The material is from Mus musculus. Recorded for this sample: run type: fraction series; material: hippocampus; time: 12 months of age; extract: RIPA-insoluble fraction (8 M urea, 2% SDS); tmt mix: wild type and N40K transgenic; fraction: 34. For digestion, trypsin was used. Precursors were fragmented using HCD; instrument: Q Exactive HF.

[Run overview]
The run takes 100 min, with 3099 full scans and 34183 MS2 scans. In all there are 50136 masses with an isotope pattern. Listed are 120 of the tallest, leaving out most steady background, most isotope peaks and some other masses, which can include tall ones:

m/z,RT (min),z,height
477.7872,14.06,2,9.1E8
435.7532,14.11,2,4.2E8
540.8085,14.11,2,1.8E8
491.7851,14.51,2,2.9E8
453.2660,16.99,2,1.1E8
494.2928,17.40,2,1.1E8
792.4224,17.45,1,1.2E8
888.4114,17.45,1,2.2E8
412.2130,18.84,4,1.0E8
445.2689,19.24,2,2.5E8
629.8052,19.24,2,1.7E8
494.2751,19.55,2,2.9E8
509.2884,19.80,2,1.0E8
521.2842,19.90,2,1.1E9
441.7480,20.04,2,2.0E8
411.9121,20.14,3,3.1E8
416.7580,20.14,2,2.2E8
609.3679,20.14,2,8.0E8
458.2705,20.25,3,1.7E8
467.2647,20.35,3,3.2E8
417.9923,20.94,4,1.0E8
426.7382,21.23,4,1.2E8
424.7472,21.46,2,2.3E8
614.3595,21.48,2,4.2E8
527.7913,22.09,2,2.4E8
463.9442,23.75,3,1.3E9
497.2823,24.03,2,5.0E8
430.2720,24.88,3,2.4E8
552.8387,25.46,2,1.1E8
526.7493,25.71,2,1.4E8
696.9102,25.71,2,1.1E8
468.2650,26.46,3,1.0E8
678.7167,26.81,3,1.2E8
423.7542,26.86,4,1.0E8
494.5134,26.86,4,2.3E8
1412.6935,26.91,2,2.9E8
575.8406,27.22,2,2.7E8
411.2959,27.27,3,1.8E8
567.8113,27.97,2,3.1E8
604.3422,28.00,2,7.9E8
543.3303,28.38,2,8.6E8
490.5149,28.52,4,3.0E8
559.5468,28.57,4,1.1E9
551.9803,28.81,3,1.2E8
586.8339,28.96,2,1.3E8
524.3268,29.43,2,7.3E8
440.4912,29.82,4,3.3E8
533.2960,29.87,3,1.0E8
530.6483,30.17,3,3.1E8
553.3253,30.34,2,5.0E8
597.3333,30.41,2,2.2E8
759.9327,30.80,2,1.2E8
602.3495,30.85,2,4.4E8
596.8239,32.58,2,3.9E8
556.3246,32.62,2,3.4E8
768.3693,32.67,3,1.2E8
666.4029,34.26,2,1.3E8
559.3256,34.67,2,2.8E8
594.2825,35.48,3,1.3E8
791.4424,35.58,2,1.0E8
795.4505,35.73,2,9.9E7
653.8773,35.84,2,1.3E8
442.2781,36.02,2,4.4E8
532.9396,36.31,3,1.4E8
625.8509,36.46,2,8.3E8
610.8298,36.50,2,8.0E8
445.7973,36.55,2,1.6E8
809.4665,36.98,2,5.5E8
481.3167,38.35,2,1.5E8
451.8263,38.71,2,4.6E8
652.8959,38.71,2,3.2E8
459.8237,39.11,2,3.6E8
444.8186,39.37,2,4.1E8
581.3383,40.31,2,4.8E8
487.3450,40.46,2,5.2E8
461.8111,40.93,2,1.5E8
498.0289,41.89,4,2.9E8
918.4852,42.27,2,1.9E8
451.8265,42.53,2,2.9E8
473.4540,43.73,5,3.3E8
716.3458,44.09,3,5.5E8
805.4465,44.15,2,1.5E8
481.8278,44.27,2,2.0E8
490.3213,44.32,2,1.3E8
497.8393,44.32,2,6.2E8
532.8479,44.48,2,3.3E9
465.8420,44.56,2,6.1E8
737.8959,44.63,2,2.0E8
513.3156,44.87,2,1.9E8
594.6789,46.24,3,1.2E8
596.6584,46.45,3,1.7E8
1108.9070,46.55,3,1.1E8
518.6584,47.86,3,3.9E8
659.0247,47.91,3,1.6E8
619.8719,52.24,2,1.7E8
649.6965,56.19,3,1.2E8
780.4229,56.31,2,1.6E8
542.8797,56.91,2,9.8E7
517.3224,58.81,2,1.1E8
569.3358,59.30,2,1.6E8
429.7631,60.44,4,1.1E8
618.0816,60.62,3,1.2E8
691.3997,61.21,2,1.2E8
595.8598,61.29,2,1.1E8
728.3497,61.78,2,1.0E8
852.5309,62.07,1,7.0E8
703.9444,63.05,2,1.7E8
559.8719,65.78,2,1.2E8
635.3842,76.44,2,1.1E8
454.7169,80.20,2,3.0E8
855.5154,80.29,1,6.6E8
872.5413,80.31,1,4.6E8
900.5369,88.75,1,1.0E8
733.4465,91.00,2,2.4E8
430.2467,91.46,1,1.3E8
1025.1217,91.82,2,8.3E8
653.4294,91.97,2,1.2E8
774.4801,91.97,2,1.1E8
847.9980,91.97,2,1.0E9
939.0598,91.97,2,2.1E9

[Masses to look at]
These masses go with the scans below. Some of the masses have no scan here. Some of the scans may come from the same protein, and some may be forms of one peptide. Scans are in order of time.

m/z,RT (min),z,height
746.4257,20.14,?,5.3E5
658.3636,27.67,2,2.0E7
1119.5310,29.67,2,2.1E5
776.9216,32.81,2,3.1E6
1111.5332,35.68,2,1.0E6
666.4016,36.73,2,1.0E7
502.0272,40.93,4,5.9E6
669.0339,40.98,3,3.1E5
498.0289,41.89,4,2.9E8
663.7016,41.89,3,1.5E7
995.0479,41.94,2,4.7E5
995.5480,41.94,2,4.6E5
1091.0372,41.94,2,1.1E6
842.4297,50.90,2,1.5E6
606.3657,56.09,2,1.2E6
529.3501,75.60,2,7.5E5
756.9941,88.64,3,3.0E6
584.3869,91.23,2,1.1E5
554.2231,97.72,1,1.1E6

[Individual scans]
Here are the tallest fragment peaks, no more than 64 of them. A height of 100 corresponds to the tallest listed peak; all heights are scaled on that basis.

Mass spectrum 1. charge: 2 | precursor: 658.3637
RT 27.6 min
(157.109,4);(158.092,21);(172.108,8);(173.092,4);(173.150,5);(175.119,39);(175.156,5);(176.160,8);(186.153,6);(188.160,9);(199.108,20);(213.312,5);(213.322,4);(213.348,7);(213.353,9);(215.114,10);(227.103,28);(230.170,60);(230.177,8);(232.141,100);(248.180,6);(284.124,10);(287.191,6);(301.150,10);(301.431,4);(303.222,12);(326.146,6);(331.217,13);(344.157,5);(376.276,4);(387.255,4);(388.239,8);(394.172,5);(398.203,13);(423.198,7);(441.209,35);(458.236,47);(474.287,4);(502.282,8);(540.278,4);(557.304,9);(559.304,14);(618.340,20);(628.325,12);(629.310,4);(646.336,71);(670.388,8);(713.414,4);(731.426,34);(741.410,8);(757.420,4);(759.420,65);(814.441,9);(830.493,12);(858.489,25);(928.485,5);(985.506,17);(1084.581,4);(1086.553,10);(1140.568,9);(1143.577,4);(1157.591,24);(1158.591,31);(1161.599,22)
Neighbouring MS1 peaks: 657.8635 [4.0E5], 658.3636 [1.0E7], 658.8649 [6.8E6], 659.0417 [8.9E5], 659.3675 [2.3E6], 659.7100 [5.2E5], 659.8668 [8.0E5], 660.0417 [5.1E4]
Best match: [+229.1629]-TGNGSLVPEGR (99%)
From: calcium/calmodulin-dependent protein kinase (Camk2g, A0A2I3BQP6)
Assigned peaks: 157.109 = y1-H2O, 158.092 = y1-NH3, 175.119 = y1, 199.108 = int. PE-CO, 215.114 = y2-NH3, 227.103 = int. PE, 230.170 = cleaved tag, 232.141 = y2, 284.124 = int. PEG, 303.222 = a1, 331.217 = b1, 344.157 = y3-NH3, 388.239 = b2, 441.209 = y4-NH3, 458.236 = y4, 474.287 = a3, 502.282 = b3, 540.278 = y5-NH3, 557.304 = y5, 559.304 = b4, 618.340 = a5, 628.325 = b5-H2O, 629.310 = b5-NH3, 646.336 = b5, 670.388 = y6, 731.426 = a6, 741.410 = b6-H2O, 757.420 = y7, 759.420 = b6, 814.441 = y8, 830.493 = a7, 858.489 = b7, 928.485 = y9, 985.506 = y10, 1084.581 = b9

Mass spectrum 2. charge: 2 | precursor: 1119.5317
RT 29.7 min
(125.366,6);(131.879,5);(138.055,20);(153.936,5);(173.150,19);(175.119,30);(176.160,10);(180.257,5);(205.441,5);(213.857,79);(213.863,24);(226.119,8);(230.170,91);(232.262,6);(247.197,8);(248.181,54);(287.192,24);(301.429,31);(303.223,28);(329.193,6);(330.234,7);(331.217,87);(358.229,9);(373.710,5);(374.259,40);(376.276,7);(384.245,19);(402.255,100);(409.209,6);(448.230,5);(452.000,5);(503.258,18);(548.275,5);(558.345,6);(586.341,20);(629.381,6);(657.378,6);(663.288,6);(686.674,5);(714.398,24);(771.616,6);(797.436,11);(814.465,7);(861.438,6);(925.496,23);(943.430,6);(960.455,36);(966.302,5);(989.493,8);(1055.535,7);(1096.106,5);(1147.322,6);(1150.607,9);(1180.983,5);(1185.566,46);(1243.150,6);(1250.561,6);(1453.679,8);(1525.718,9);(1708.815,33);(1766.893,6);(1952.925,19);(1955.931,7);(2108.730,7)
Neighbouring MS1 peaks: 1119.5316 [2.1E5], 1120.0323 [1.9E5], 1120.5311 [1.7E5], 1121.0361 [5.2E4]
Best match: [+229.1629]-TAPSAGM[+15.9949]QPQPSLC[+57.0215]SSAM[+15.9949]R (90%)
From: calcium/calmodulin-dependent protein kinase (Camk2g, A0A2I3BQP6)
Assigned peaks: 175.119 = y1, 230.170 = cleaved tag, 303.223 = a1, 329.193 = y3-CH4SO, 331.217 = b1, 374.259 = a2, 384.245 = b2-H2O, 402.255 = b2, 503.258 = y5-CH4SO, 558.345 = a4, 586.341 = b4, 629.381 = a5, 657.378 = b5, 663.288 = y6-CH4SO, 714.398 = b6, 797.436 = b7-CH4SO, 861.438 = b7, 925.496 = b8-CH4SO, 960.455 = y9-CH4SO, 989.493 = b8, 1150.607 = b10-CH4SO, 1185.566 = y11-CH4SO

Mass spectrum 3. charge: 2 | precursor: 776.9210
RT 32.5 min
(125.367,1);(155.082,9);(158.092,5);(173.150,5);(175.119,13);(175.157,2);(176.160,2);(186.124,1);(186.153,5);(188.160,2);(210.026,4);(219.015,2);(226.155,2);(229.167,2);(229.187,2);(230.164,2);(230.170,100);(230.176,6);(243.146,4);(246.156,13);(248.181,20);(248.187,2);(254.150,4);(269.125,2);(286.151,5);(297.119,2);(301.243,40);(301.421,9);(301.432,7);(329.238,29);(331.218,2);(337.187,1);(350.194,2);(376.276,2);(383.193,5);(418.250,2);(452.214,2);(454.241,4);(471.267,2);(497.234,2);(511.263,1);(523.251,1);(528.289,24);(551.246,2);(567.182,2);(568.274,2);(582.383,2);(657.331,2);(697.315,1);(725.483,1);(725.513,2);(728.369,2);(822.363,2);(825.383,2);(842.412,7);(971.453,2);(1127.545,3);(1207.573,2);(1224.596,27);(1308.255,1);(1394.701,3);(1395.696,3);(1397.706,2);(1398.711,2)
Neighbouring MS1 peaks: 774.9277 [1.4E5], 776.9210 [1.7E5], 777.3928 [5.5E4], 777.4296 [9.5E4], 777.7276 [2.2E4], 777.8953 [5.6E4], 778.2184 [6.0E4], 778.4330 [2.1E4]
Best match: [+229.1629]-VPGVENAEGPAQR (99%)
From: Protein phosphatase 1 regulatory subunit 12C (Ppp1r12c, Q3UMT1)
Assigned peaks: 155.082 = int. PG, 158.092 = y1-NH3, 175.119 = y1, 230.170 = cleaved tag, 254.150 = int. PGV, 286.151 = y2-NH3, 301.243 = a1, 329.238 = b1, 383.193 = int. PGVE, 454.241 = y4-NH3, 471.267 = y4, 497.234 = int. PGVEN, 511.263 = y5-NH3, 528.289 = y5, 568.274 = int. PGVENA, 582.383 = b4, 657.331 = y6, 728.369 = y7, 825.383 = y8-NH3, 842.412 = y8, 971.453 = y9, 1127.545 = y11, 1207.573 = y12-NH3, 1224.596 = y12

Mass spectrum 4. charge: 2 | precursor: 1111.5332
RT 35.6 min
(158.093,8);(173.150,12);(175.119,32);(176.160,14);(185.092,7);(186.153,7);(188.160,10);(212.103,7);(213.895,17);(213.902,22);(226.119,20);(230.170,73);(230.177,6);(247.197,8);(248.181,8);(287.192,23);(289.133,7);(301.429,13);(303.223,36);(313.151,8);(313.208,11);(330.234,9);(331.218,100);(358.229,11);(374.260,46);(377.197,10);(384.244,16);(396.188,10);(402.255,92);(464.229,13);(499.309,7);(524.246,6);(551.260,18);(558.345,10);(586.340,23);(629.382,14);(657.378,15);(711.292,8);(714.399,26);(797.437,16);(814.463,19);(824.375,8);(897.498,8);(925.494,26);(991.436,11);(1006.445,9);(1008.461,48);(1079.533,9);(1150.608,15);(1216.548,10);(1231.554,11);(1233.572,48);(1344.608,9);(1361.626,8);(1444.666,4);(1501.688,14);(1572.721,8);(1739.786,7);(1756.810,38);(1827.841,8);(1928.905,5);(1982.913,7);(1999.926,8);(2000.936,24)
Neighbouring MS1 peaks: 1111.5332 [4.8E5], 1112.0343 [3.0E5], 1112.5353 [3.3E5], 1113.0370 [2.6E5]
Relative to scan 2, the neutral mass is about 16.00 Da lighter. The peaks in common include that scan's b1, b2, b4, b5, b6 and y1.
Best match: [+229.1629]-TAPSAGM[+15.9949]QPQPSLC[+57.0215]SSAMR (99%)
From: calcium/calmodulin-dependent protein kinase (Camk2g, A0A2I3BQP6)
Assigned peaks: 158.093 = y1-NH3, 175.119 = y1, 185.092 = int. PS, 226.119 = int. QP, 230.170 = cleaved tag, 289.133 = y2-NH3, 303.223 = a1, 313.151 = int. QPS, 331.218 = b1, 374.260 = a2, 377.197 = y3, 384.244 = b2-H2O, 402.255 = b2, 464.229 = y4, 499.309 = b3, 551.260 = y5, 558.345 = a4, 586.340 = b4, 629.382 = a5, 657.378 = b5, 711.292 = y6, 714.399 = b6, 797.437 = b7-CH4SO, 824.375 = y7, 925.494 = b8-CH4SO, 991.436 = y9-NH3, 1008.461 = y9, 1079.533 = parent-CH4SO++, 1150.608 = b10-CH4SO, 1216.548 = y11-NH3, 1233.572 = y11, 1344.608 = y12-NH3, 1361.626 = y12, 1444.666 = y13-CH4SO, 1501.688 = y14-CH4SO, 1572.721 = y15-CH4SO, 1756.810 = y17-CH4SO, 1827.841 = y18-CH4SO

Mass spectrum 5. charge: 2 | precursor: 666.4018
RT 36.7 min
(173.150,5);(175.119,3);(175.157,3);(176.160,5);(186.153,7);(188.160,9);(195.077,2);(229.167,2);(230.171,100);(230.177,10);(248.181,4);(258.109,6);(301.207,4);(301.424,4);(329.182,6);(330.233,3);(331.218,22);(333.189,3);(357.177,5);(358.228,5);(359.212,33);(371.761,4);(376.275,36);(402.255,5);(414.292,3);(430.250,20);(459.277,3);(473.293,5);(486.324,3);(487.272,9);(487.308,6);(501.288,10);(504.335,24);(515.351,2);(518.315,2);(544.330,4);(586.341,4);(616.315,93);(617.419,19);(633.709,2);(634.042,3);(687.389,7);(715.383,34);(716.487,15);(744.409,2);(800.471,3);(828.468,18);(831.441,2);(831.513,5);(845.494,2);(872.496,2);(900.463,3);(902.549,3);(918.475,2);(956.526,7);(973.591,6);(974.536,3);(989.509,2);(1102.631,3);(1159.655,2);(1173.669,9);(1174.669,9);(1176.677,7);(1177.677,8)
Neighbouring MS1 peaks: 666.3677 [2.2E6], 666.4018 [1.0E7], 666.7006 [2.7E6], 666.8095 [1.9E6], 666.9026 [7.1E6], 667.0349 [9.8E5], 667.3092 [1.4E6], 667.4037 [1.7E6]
Best match: [+229.1629]-EAADVIQK[+229.1629] (99%)
From: Exocyst complex component 5 (Exoc5, Q3TPX4)
Assigned peaks: 230.171 = cleaved tag, 258.109 = int. AAD, 331.218 = a1, 357.177 = int. AADV, 359.212 = b1, 376.275 = y1, 402.255 = a2, 430.250 = b2, 473.293 = a3, 486.324 = y2-H2O, 487.308 = y2-NH3, 501.288 = b3, 504.335 = y2, 616.315 = b4, 617.419 = y3, 687.389 = a5, 715.383 = b5, 716.487 = y4, 800.471 = a6, 828.468 = b6, 831.513 = y5, 902.549 = y6, 956.526 = b7, 973.591 = y7

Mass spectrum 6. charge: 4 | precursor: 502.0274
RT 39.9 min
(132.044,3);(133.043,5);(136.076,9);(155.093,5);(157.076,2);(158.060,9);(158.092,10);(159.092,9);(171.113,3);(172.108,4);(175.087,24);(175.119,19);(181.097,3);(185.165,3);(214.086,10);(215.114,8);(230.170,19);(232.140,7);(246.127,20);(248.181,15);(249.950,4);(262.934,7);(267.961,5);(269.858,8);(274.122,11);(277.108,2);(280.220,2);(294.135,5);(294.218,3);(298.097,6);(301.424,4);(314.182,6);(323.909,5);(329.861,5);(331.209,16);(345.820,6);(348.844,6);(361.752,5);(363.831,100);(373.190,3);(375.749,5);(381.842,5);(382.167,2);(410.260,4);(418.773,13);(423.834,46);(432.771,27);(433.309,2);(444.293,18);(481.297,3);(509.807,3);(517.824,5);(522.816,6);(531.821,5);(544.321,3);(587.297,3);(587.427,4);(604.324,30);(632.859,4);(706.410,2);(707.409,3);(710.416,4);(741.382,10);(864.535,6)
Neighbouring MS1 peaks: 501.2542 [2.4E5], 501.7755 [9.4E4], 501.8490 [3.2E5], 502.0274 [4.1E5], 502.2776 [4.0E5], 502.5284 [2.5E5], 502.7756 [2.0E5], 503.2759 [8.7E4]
Best match: [+229.1629]-K[+229.1629]YNPTW[+15.9949]HC[+57.0215]IVGR (85%) / other (15%)
From: Dynein light chain 2, cytoplasmic (Dynll2, Q9D0M5) (or a close relative)
Assigned peaks: 133.043 = imm. C(cam), 136.076 = imm. Y, 158.092 = y1-NH3, 159.092 = imm. W, 175.119 = y1, 215.114 = y2-NH3, 230.170 = cleaved tag, 232.140 = y2, 294.218 = b1++, 314.182 = y3-NH3, 331.209 = y3, 373.190 = int. C[+57.0215]IV, 375.749 = b2++, 432.771 = b3++, 444.293 = y4, 481.297 = b4++, 522.816 = b5-H2O++, 531.821 = b5++, 587.297 = y5-NH3, 587.427 = b1, 604.324 = y5, 632.859 = b6++, 741.382 = y6, 864.535 = b3

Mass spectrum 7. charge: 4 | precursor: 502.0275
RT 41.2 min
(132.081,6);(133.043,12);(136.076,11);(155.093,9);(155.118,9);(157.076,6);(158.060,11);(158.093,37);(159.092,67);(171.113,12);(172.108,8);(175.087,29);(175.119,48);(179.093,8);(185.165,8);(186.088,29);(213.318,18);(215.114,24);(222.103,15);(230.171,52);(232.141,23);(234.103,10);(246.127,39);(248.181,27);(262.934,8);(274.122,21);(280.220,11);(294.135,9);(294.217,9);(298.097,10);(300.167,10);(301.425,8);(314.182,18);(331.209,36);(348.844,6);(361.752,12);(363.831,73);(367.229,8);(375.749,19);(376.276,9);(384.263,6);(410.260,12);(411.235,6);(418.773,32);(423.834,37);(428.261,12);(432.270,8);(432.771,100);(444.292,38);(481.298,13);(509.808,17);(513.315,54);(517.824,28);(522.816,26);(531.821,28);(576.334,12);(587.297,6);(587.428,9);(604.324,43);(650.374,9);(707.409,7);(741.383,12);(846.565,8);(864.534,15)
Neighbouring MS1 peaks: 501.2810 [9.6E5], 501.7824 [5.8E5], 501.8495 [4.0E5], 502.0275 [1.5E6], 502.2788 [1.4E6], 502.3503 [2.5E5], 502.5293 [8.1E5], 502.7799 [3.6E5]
Same precursor as scan 6. The peaks in common include scan 6's b4++, b5++, y1, y2, y3, y4, y5 and y6.
Best match: [+229.1629]-K[+229.1629]YNPTW[+15.9949]HC[+57.0215]IVGR (90%)
From: Dynein light chain 2, cytoplasmic (Dynll2, Q9D0M5) (or a close relative)
Assigned peaks: 133.043 = imm. C(cam), 136.076 = imm. Y, 158.093 = y1-NH3, 159.092 = imm. W, 175.119 = y1, 215.114 = y2-NH3, 230.171 = cleaved tag, 232.141 = y2, 246.127 = int. C[+57.0215]I-CO, 274.122 = int. C[+57.0215]I, 294.217 = b1++, 298.097 = int. HC[+57.0215], 314.182 = y3-NH3, 331.209 = y3, 375.749 = b2++, 432.771 = b3++, 444.292 = y4, 481.298 = b4++, 522.816 = b5-H2O++, 531.821 = b5++, 587.297 = y5-NH3, 587.428 = b1, 604.324 = y5, 741.383 = y6, 864.534 = b3

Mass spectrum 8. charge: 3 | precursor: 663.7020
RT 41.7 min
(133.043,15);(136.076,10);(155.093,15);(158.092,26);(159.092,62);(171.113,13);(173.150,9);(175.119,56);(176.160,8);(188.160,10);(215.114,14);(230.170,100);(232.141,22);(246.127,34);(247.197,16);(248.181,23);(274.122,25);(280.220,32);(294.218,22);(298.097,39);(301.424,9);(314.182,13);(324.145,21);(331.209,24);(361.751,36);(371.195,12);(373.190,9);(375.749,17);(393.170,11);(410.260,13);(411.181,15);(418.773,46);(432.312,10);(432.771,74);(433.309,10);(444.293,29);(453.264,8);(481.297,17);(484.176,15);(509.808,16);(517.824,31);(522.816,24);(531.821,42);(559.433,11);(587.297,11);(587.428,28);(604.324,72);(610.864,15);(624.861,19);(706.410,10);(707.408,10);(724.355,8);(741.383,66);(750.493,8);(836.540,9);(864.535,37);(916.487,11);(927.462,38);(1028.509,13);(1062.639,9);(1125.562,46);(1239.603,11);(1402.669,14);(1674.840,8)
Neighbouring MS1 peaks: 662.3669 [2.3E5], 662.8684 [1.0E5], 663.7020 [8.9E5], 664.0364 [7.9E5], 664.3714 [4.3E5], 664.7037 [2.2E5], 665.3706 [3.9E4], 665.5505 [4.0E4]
Relative to scan 6, the neutral mass is about 16.00 Da lighter. Recurring here: that scan's b4++, b5++, y1, y2, y3, y4, y5 and y6. Moved by the same mass, divided by the ion's charge: that scan's b6++ to 624.861.
Best match: [+229.1629]-K[+229.1629]YNPTWHC[+57.0215]IVGR (99%)
From: Dynein light chain 2, cytoplasmic (Dynll2, Q9D0M5) (or a close relative)
Assigned peaks: 133.043 = imm. C(cam), 136.076 = imm. Y, 158.092 = y1-NH3, 159.092 = imm. W, 175.119 = y1, 215.114 = y2-NH3, 230.170 = cleaved tag, 232.141 = y2, 246.127 = int. C[+57.0215]I-CO, 274.122 = int. C[+57.0215]I, 294.218 = b1++, 298.097 = int. HC[+57.0215], 314.182 = y3-NH3, 324.145 = int. WH, 331.209 = y3, 371.195 = y6++, 373.190 = int. C[+57.0215]IV, 375.749 = b2++, 411.181 = int. HC[+57.0215]I, 432.771 = b3++, 444.293 = y4, 481.297 = b4++, 484.176 = int. WHC[+57.0215], 522.816 = b5-H2O++, 531.821 = b5++, 559.433 = a1, 587.297 = y5-NH3, 587.428 = b1, 604.324 = y5, 624.861 = b6++, 724.355 = y6-NH3, 741.383 = y6, 750.493 = b2, 836.540 = a3, 864.535 = b3, 927.462 = y7, 1028.509 = y8, 1062.639 = b5, 1125.562 = y9, 1239.603 = y10, 1402.669 = y11

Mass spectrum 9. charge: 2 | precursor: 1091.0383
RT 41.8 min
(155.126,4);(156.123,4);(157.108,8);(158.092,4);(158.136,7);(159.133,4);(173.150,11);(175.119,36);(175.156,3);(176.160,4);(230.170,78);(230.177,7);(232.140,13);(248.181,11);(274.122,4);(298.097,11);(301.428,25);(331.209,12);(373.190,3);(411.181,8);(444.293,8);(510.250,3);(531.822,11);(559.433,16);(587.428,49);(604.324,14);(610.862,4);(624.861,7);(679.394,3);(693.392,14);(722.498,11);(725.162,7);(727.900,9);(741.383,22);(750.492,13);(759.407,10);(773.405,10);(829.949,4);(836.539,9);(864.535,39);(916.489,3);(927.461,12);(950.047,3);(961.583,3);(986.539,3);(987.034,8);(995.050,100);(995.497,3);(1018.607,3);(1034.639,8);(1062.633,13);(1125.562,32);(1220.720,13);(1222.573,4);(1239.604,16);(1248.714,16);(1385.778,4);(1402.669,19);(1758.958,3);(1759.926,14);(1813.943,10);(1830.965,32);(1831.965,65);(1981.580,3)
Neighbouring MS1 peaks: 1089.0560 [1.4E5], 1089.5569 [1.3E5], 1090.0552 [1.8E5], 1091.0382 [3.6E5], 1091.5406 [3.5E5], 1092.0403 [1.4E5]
Best match: none found

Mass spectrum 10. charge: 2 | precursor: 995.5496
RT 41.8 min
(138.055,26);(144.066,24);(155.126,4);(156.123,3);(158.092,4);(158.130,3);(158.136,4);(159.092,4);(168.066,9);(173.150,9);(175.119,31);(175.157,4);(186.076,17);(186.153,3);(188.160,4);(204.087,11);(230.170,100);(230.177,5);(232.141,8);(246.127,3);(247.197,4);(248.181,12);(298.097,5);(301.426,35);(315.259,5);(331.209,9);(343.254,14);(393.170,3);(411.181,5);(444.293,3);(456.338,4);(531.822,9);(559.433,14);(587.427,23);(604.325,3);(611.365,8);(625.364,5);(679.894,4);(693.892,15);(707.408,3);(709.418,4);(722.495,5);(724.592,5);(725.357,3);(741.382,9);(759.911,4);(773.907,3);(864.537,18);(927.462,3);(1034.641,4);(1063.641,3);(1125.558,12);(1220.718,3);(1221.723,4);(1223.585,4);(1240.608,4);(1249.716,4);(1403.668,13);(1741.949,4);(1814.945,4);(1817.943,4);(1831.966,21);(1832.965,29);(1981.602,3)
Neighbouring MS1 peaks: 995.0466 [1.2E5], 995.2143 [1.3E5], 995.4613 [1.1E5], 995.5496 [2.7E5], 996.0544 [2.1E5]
Best match: [+229.1629]-K[+229.1629]YNPTWHC[+57.0215]IVGR at M+1 (95%)
From: Dynein light chain 2, cytoplasmic (Dynll2, Q9D0M5) (or a close relative)
Assigned peaks: 158.092 = y1-NH3, 159.092 = imm. W, 175.119 = y1, 230.170 = cleaved tag, 232.141 = y2, 331.209 = y3, 411.181 = int. HC[+57.0215]I, 444.293 = y4, 559.433 = a1, 587.427 = b1, 604.325 = y5, 722.495 = a2, 741.382 = y6, 864.537 = b3, 927.462 = y7, 1125.558 = y9

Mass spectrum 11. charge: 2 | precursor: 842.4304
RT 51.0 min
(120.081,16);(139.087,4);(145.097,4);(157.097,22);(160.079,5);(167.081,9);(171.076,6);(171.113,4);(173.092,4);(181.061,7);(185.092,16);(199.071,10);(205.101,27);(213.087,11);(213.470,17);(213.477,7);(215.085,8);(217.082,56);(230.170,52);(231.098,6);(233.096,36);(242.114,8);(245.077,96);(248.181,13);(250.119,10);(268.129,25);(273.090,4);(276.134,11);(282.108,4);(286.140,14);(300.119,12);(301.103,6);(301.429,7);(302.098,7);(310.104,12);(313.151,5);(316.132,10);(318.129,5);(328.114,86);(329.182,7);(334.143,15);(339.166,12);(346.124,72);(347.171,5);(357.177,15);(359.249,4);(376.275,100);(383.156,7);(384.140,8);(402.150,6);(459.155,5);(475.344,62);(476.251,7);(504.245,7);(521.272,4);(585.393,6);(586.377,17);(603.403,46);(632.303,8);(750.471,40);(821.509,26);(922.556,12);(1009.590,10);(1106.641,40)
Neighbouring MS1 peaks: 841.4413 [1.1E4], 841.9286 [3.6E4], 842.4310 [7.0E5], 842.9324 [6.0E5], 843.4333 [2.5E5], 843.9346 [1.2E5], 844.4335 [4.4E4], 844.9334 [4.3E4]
Best match: DETMTPSTAFQVK[+229.1629] (99%)
From: Contactin-1 (Cntn1, P12960)
Assigned peaks: 120.081 = imm. F, 145.097 = int. TA-CO, 157.097 = int. PS-CO, 167.081 = int. PS-H2O, 173.092 = int. TA, 185.092 = int. PS, 205.101 = int. TM-CO, 213.087 = int. ET-H2O, 215.085 = int. TM-H2O, 217.082 = a2, 230.170 = cleaved tag, 231.098 = int. ET, 233.096 = int. TM, 245.077 = b2, 268.129 = int. TPS-H2O, 276.134 = int. FQ, 286.140 = int. TPS, 316.132 = int. TMT-H2O, 318.129 = a3, 328.114 = b3-H2O, 334.143 = int. TMT, 346.124 = b3, 347.171 = int. AFQ, 357.177 = int. PSTA, 359.249 = y1-NH3, 376.275 = y1, 459.155 = b4-H2O, 475.344 = y2, 504.245 = int. PSTAF, 585.393 = y3-H2O, 586.377 = y3-NH3, 603.403 = y3, 632.303 = int. PSTAFQ, 750.471 = y4, 821.509 = y5, 922.556 = y6, 1009.590 = y7, 1106.641 = y8

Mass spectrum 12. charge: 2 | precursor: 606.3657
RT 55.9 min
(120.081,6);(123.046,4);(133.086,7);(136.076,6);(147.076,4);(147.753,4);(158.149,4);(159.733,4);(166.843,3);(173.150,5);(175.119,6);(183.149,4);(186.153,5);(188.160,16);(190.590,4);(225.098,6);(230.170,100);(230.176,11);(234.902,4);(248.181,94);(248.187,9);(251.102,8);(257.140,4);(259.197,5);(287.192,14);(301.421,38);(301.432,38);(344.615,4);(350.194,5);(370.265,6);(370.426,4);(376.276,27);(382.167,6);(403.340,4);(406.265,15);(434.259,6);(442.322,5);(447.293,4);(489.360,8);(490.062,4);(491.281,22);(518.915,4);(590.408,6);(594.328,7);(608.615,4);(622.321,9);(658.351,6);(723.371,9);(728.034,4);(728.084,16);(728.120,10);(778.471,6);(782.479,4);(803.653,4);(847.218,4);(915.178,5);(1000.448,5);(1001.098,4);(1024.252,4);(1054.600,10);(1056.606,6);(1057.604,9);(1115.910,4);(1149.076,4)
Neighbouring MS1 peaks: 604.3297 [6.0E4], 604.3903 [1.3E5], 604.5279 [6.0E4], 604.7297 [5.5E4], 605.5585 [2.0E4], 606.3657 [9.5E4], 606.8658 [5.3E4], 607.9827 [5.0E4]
Best match: [+229.1629]-GFGMTLK[+229.1629] (99%)
From: Cap-specific mRNA (nucleoside-2'-O-)-methyltransferase 1 (Cmtr1, Q9DBC3)
Assigned peaks: 120.081 = imm. F, 230.170 = cleaved tag, 259.197 = a1, 287.192 = b1, 376.276 = y1, 406.265 = a2, 434.259 = b2, 489.360 = y2, 491.281 = b3, 590.408 = y3, 594.328 = a4, 622.321 = b4, 723.371 = b5, 778.471 = y5

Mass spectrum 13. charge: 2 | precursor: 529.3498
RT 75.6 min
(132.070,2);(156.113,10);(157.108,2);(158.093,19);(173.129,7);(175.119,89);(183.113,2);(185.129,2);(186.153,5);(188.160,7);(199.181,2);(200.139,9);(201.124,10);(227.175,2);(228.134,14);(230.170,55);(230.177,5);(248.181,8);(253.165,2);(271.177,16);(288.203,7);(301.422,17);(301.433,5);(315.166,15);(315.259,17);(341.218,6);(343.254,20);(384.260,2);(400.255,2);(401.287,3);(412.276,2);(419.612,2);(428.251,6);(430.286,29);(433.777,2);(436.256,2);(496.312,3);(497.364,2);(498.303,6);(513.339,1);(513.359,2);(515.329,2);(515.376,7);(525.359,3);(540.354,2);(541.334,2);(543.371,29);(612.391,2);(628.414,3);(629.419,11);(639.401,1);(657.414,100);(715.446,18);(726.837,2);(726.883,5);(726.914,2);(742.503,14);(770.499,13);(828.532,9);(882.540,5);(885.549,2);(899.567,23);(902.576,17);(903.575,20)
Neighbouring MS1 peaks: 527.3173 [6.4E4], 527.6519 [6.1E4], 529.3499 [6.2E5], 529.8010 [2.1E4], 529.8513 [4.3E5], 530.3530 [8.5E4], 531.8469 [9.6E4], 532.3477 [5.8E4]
Best match: [+229.1629]-LSLNILR (99%)
From: OTU domain-containing protein 7A (Otud7a, Q8R554)
Assigned peaks: 157.108 = y1-H2O, 158.093 = y1-NH3, 173.129 = int. SL-CO, 175.119 = y1, 183.113 = int. SL-H2O, 199.181 = int. IL-CO, 200.139 = int. LN-CO, 201.124 = int. SL, 227.175 = int. IL, 228.134 = int. LN, 230.170 = cleaved tag, 271.177 = y2-NH3, 288.203 = y2, 315.166 = int. SLN, 315.259 = a1, 341.218 = int. LNI, 343.254 = b1, 384.260 = y3-NH3, 401.287 = y3, 412.276 = b2-H2O, 428.251 = int. SLNI, 430.286 = b2, 498.303 = y4-NH3, 515.329 = y4, 515.376 = a3, 525.359 = b3-H2O, 543.371 = b3, 628.414 = y5, 629.419 = a4, 639.401 = b4-H2O, 657.414 = b4, 715.446 = y6, 742.503 = a5, 770.499 = b5

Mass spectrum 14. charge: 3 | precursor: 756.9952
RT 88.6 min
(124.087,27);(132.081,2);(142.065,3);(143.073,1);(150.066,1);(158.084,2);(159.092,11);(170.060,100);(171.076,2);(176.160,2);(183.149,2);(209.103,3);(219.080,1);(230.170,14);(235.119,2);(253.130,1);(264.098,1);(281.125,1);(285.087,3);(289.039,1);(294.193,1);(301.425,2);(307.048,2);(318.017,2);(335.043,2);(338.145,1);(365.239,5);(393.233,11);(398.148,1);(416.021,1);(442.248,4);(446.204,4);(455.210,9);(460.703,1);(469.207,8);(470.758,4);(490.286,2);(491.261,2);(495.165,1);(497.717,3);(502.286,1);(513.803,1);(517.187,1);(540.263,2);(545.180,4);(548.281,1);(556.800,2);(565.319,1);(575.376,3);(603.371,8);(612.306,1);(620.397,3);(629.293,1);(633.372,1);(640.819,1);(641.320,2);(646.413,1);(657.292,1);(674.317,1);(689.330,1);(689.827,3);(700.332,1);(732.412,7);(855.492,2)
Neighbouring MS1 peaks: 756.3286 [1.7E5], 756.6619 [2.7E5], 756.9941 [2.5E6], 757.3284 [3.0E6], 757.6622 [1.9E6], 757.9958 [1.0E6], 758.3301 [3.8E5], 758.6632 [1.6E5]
Best match: not identified

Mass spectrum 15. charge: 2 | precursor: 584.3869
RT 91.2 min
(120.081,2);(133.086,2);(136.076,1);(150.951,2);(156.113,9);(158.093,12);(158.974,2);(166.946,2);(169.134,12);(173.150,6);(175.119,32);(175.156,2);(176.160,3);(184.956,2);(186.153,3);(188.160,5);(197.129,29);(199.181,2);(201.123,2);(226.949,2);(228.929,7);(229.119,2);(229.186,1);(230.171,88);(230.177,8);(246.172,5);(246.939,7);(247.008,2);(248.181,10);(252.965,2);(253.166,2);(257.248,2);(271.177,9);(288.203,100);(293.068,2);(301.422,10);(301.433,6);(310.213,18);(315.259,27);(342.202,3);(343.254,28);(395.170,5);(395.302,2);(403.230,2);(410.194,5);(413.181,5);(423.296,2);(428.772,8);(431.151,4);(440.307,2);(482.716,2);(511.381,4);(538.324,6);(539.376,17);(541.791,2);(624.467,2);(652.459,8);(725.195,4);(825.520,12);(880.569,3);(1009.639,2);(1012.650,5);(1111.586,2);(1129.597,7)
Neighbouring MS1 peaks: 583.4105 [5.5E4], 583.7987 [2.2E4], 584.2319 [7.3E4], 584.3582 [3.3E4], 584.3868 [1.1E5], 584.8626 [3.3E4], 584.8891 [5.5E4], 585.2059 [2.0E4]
Best match: [+229.1629]-LPVIIDLR (99%)
From: Dynein, axonemal, heavy chain 6 (Dnah6, E9Q0B6)
Assigned peaks: 158.093 = y1-NH3, 169.134 = int. PV-CO, 175.119 = y1, 197.129 = int. PV, 201.123 = int. ID-CO, 229.119 = int. ID, 230.171 = cleaved tag, 271.177 = y2-NH3, 288.203 = y2, 310.213 = int. PVI, 315.259 = a1, 342.202 = int. IID, 343.254 = b1, 403.230 = y3, 423.296 = int. PVII, 440.307 = b2, 511.381 = a3, 538.324 = int. PVIID, 539.376 = b3, 624.467 = a4, 652.459 = b4, 825.520 = y7, 880.569 = b6

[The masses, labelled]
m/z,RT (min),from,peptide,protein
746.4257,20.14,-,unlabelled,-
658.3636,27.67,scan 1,[+229.1629]-TGNGSLVPEGR,Camk2g
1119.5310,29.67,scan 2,[+229.1629]-TAPSAGM[+15.9949]QPQPSLC[+57.0215]SSAM[+15.9949]R,Camk2g
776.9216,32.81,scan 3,[+229.1629]-VPGVENAEGPAQR,Ppp1r12c
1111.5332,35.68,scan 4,[+229.1629]-TAPSAGM[+15.9949]QPQPSLC[+57.0215]SSAMR,Camk2g
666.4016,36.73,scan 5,[+229.1629]-EAADVIQK[+229.1629],Exoc5
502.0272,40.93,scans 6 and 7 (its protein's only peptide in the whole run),[+229.1629]-K[+229.1629]YNPTW[+15.9949]HC[+57.0215]IVGR,Dynll2 (or a close relative) (rests on one peptide)
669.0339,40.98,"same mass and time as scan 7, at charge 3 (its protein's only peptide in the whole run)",[+229.1629]-K[+229.1629]YNPTW[+15.9949]HC[+57.0215]IVGR,Dynll2 (or a close relative) (rests on one peptide)
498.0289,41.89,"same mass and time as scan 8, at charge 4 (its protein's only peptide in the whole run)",[+229.1629]-K[+229.1629]YNPTWHC[+57.0215]IVGR,Dynll2 (or a close relative) (rests on one peptide)
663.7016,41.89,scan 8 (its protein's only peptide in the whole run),[+229.1629]-K[+229.1629]YNPTWHC[+57.0215]IVGR,Dynll2 (or a close relative) (rests on one peptide)
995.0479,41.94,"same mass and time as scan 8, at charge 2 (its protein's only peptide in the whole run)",[+229.1629]-K[+229.1629]YNPTWHC[+57.0215]IVGR,Dynll2 (or a close relative) (rests on one peptide)
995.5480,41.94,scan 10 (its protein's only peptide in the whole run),[+229.1629]-K[+229.1629]YNPTWHC[+57.0215]IVGR at M+1,Dynll2 (or a close relative) (rests on one peptide)
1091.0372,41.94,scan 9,unlabelled,-
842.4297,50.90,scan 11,DETMTPSTAFQVK[+229.1629],Cntn1
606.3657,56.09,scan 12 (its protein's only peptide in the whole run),[+229.1629]-GFGMTLK[+229.1629],Cmtr1 (rests on one peptide)
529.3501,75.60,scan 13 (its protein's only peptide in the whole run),[+229.1629]-LSLNILR,Otud7a (rests on one peptide)
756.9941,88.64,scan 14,unlabelled,-
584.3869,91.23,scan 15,[+229.1629]-LPVIIDLR,Dnah6
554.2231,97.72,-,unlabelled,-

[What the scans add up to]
- Scans 1, 2 and 4: 2 peptides of calcium/calmodulin-dependent protein kinase (Camk2g, A0A2I3BQP6). These scans cover residues 399-409 and 415-433 of its 565 residues.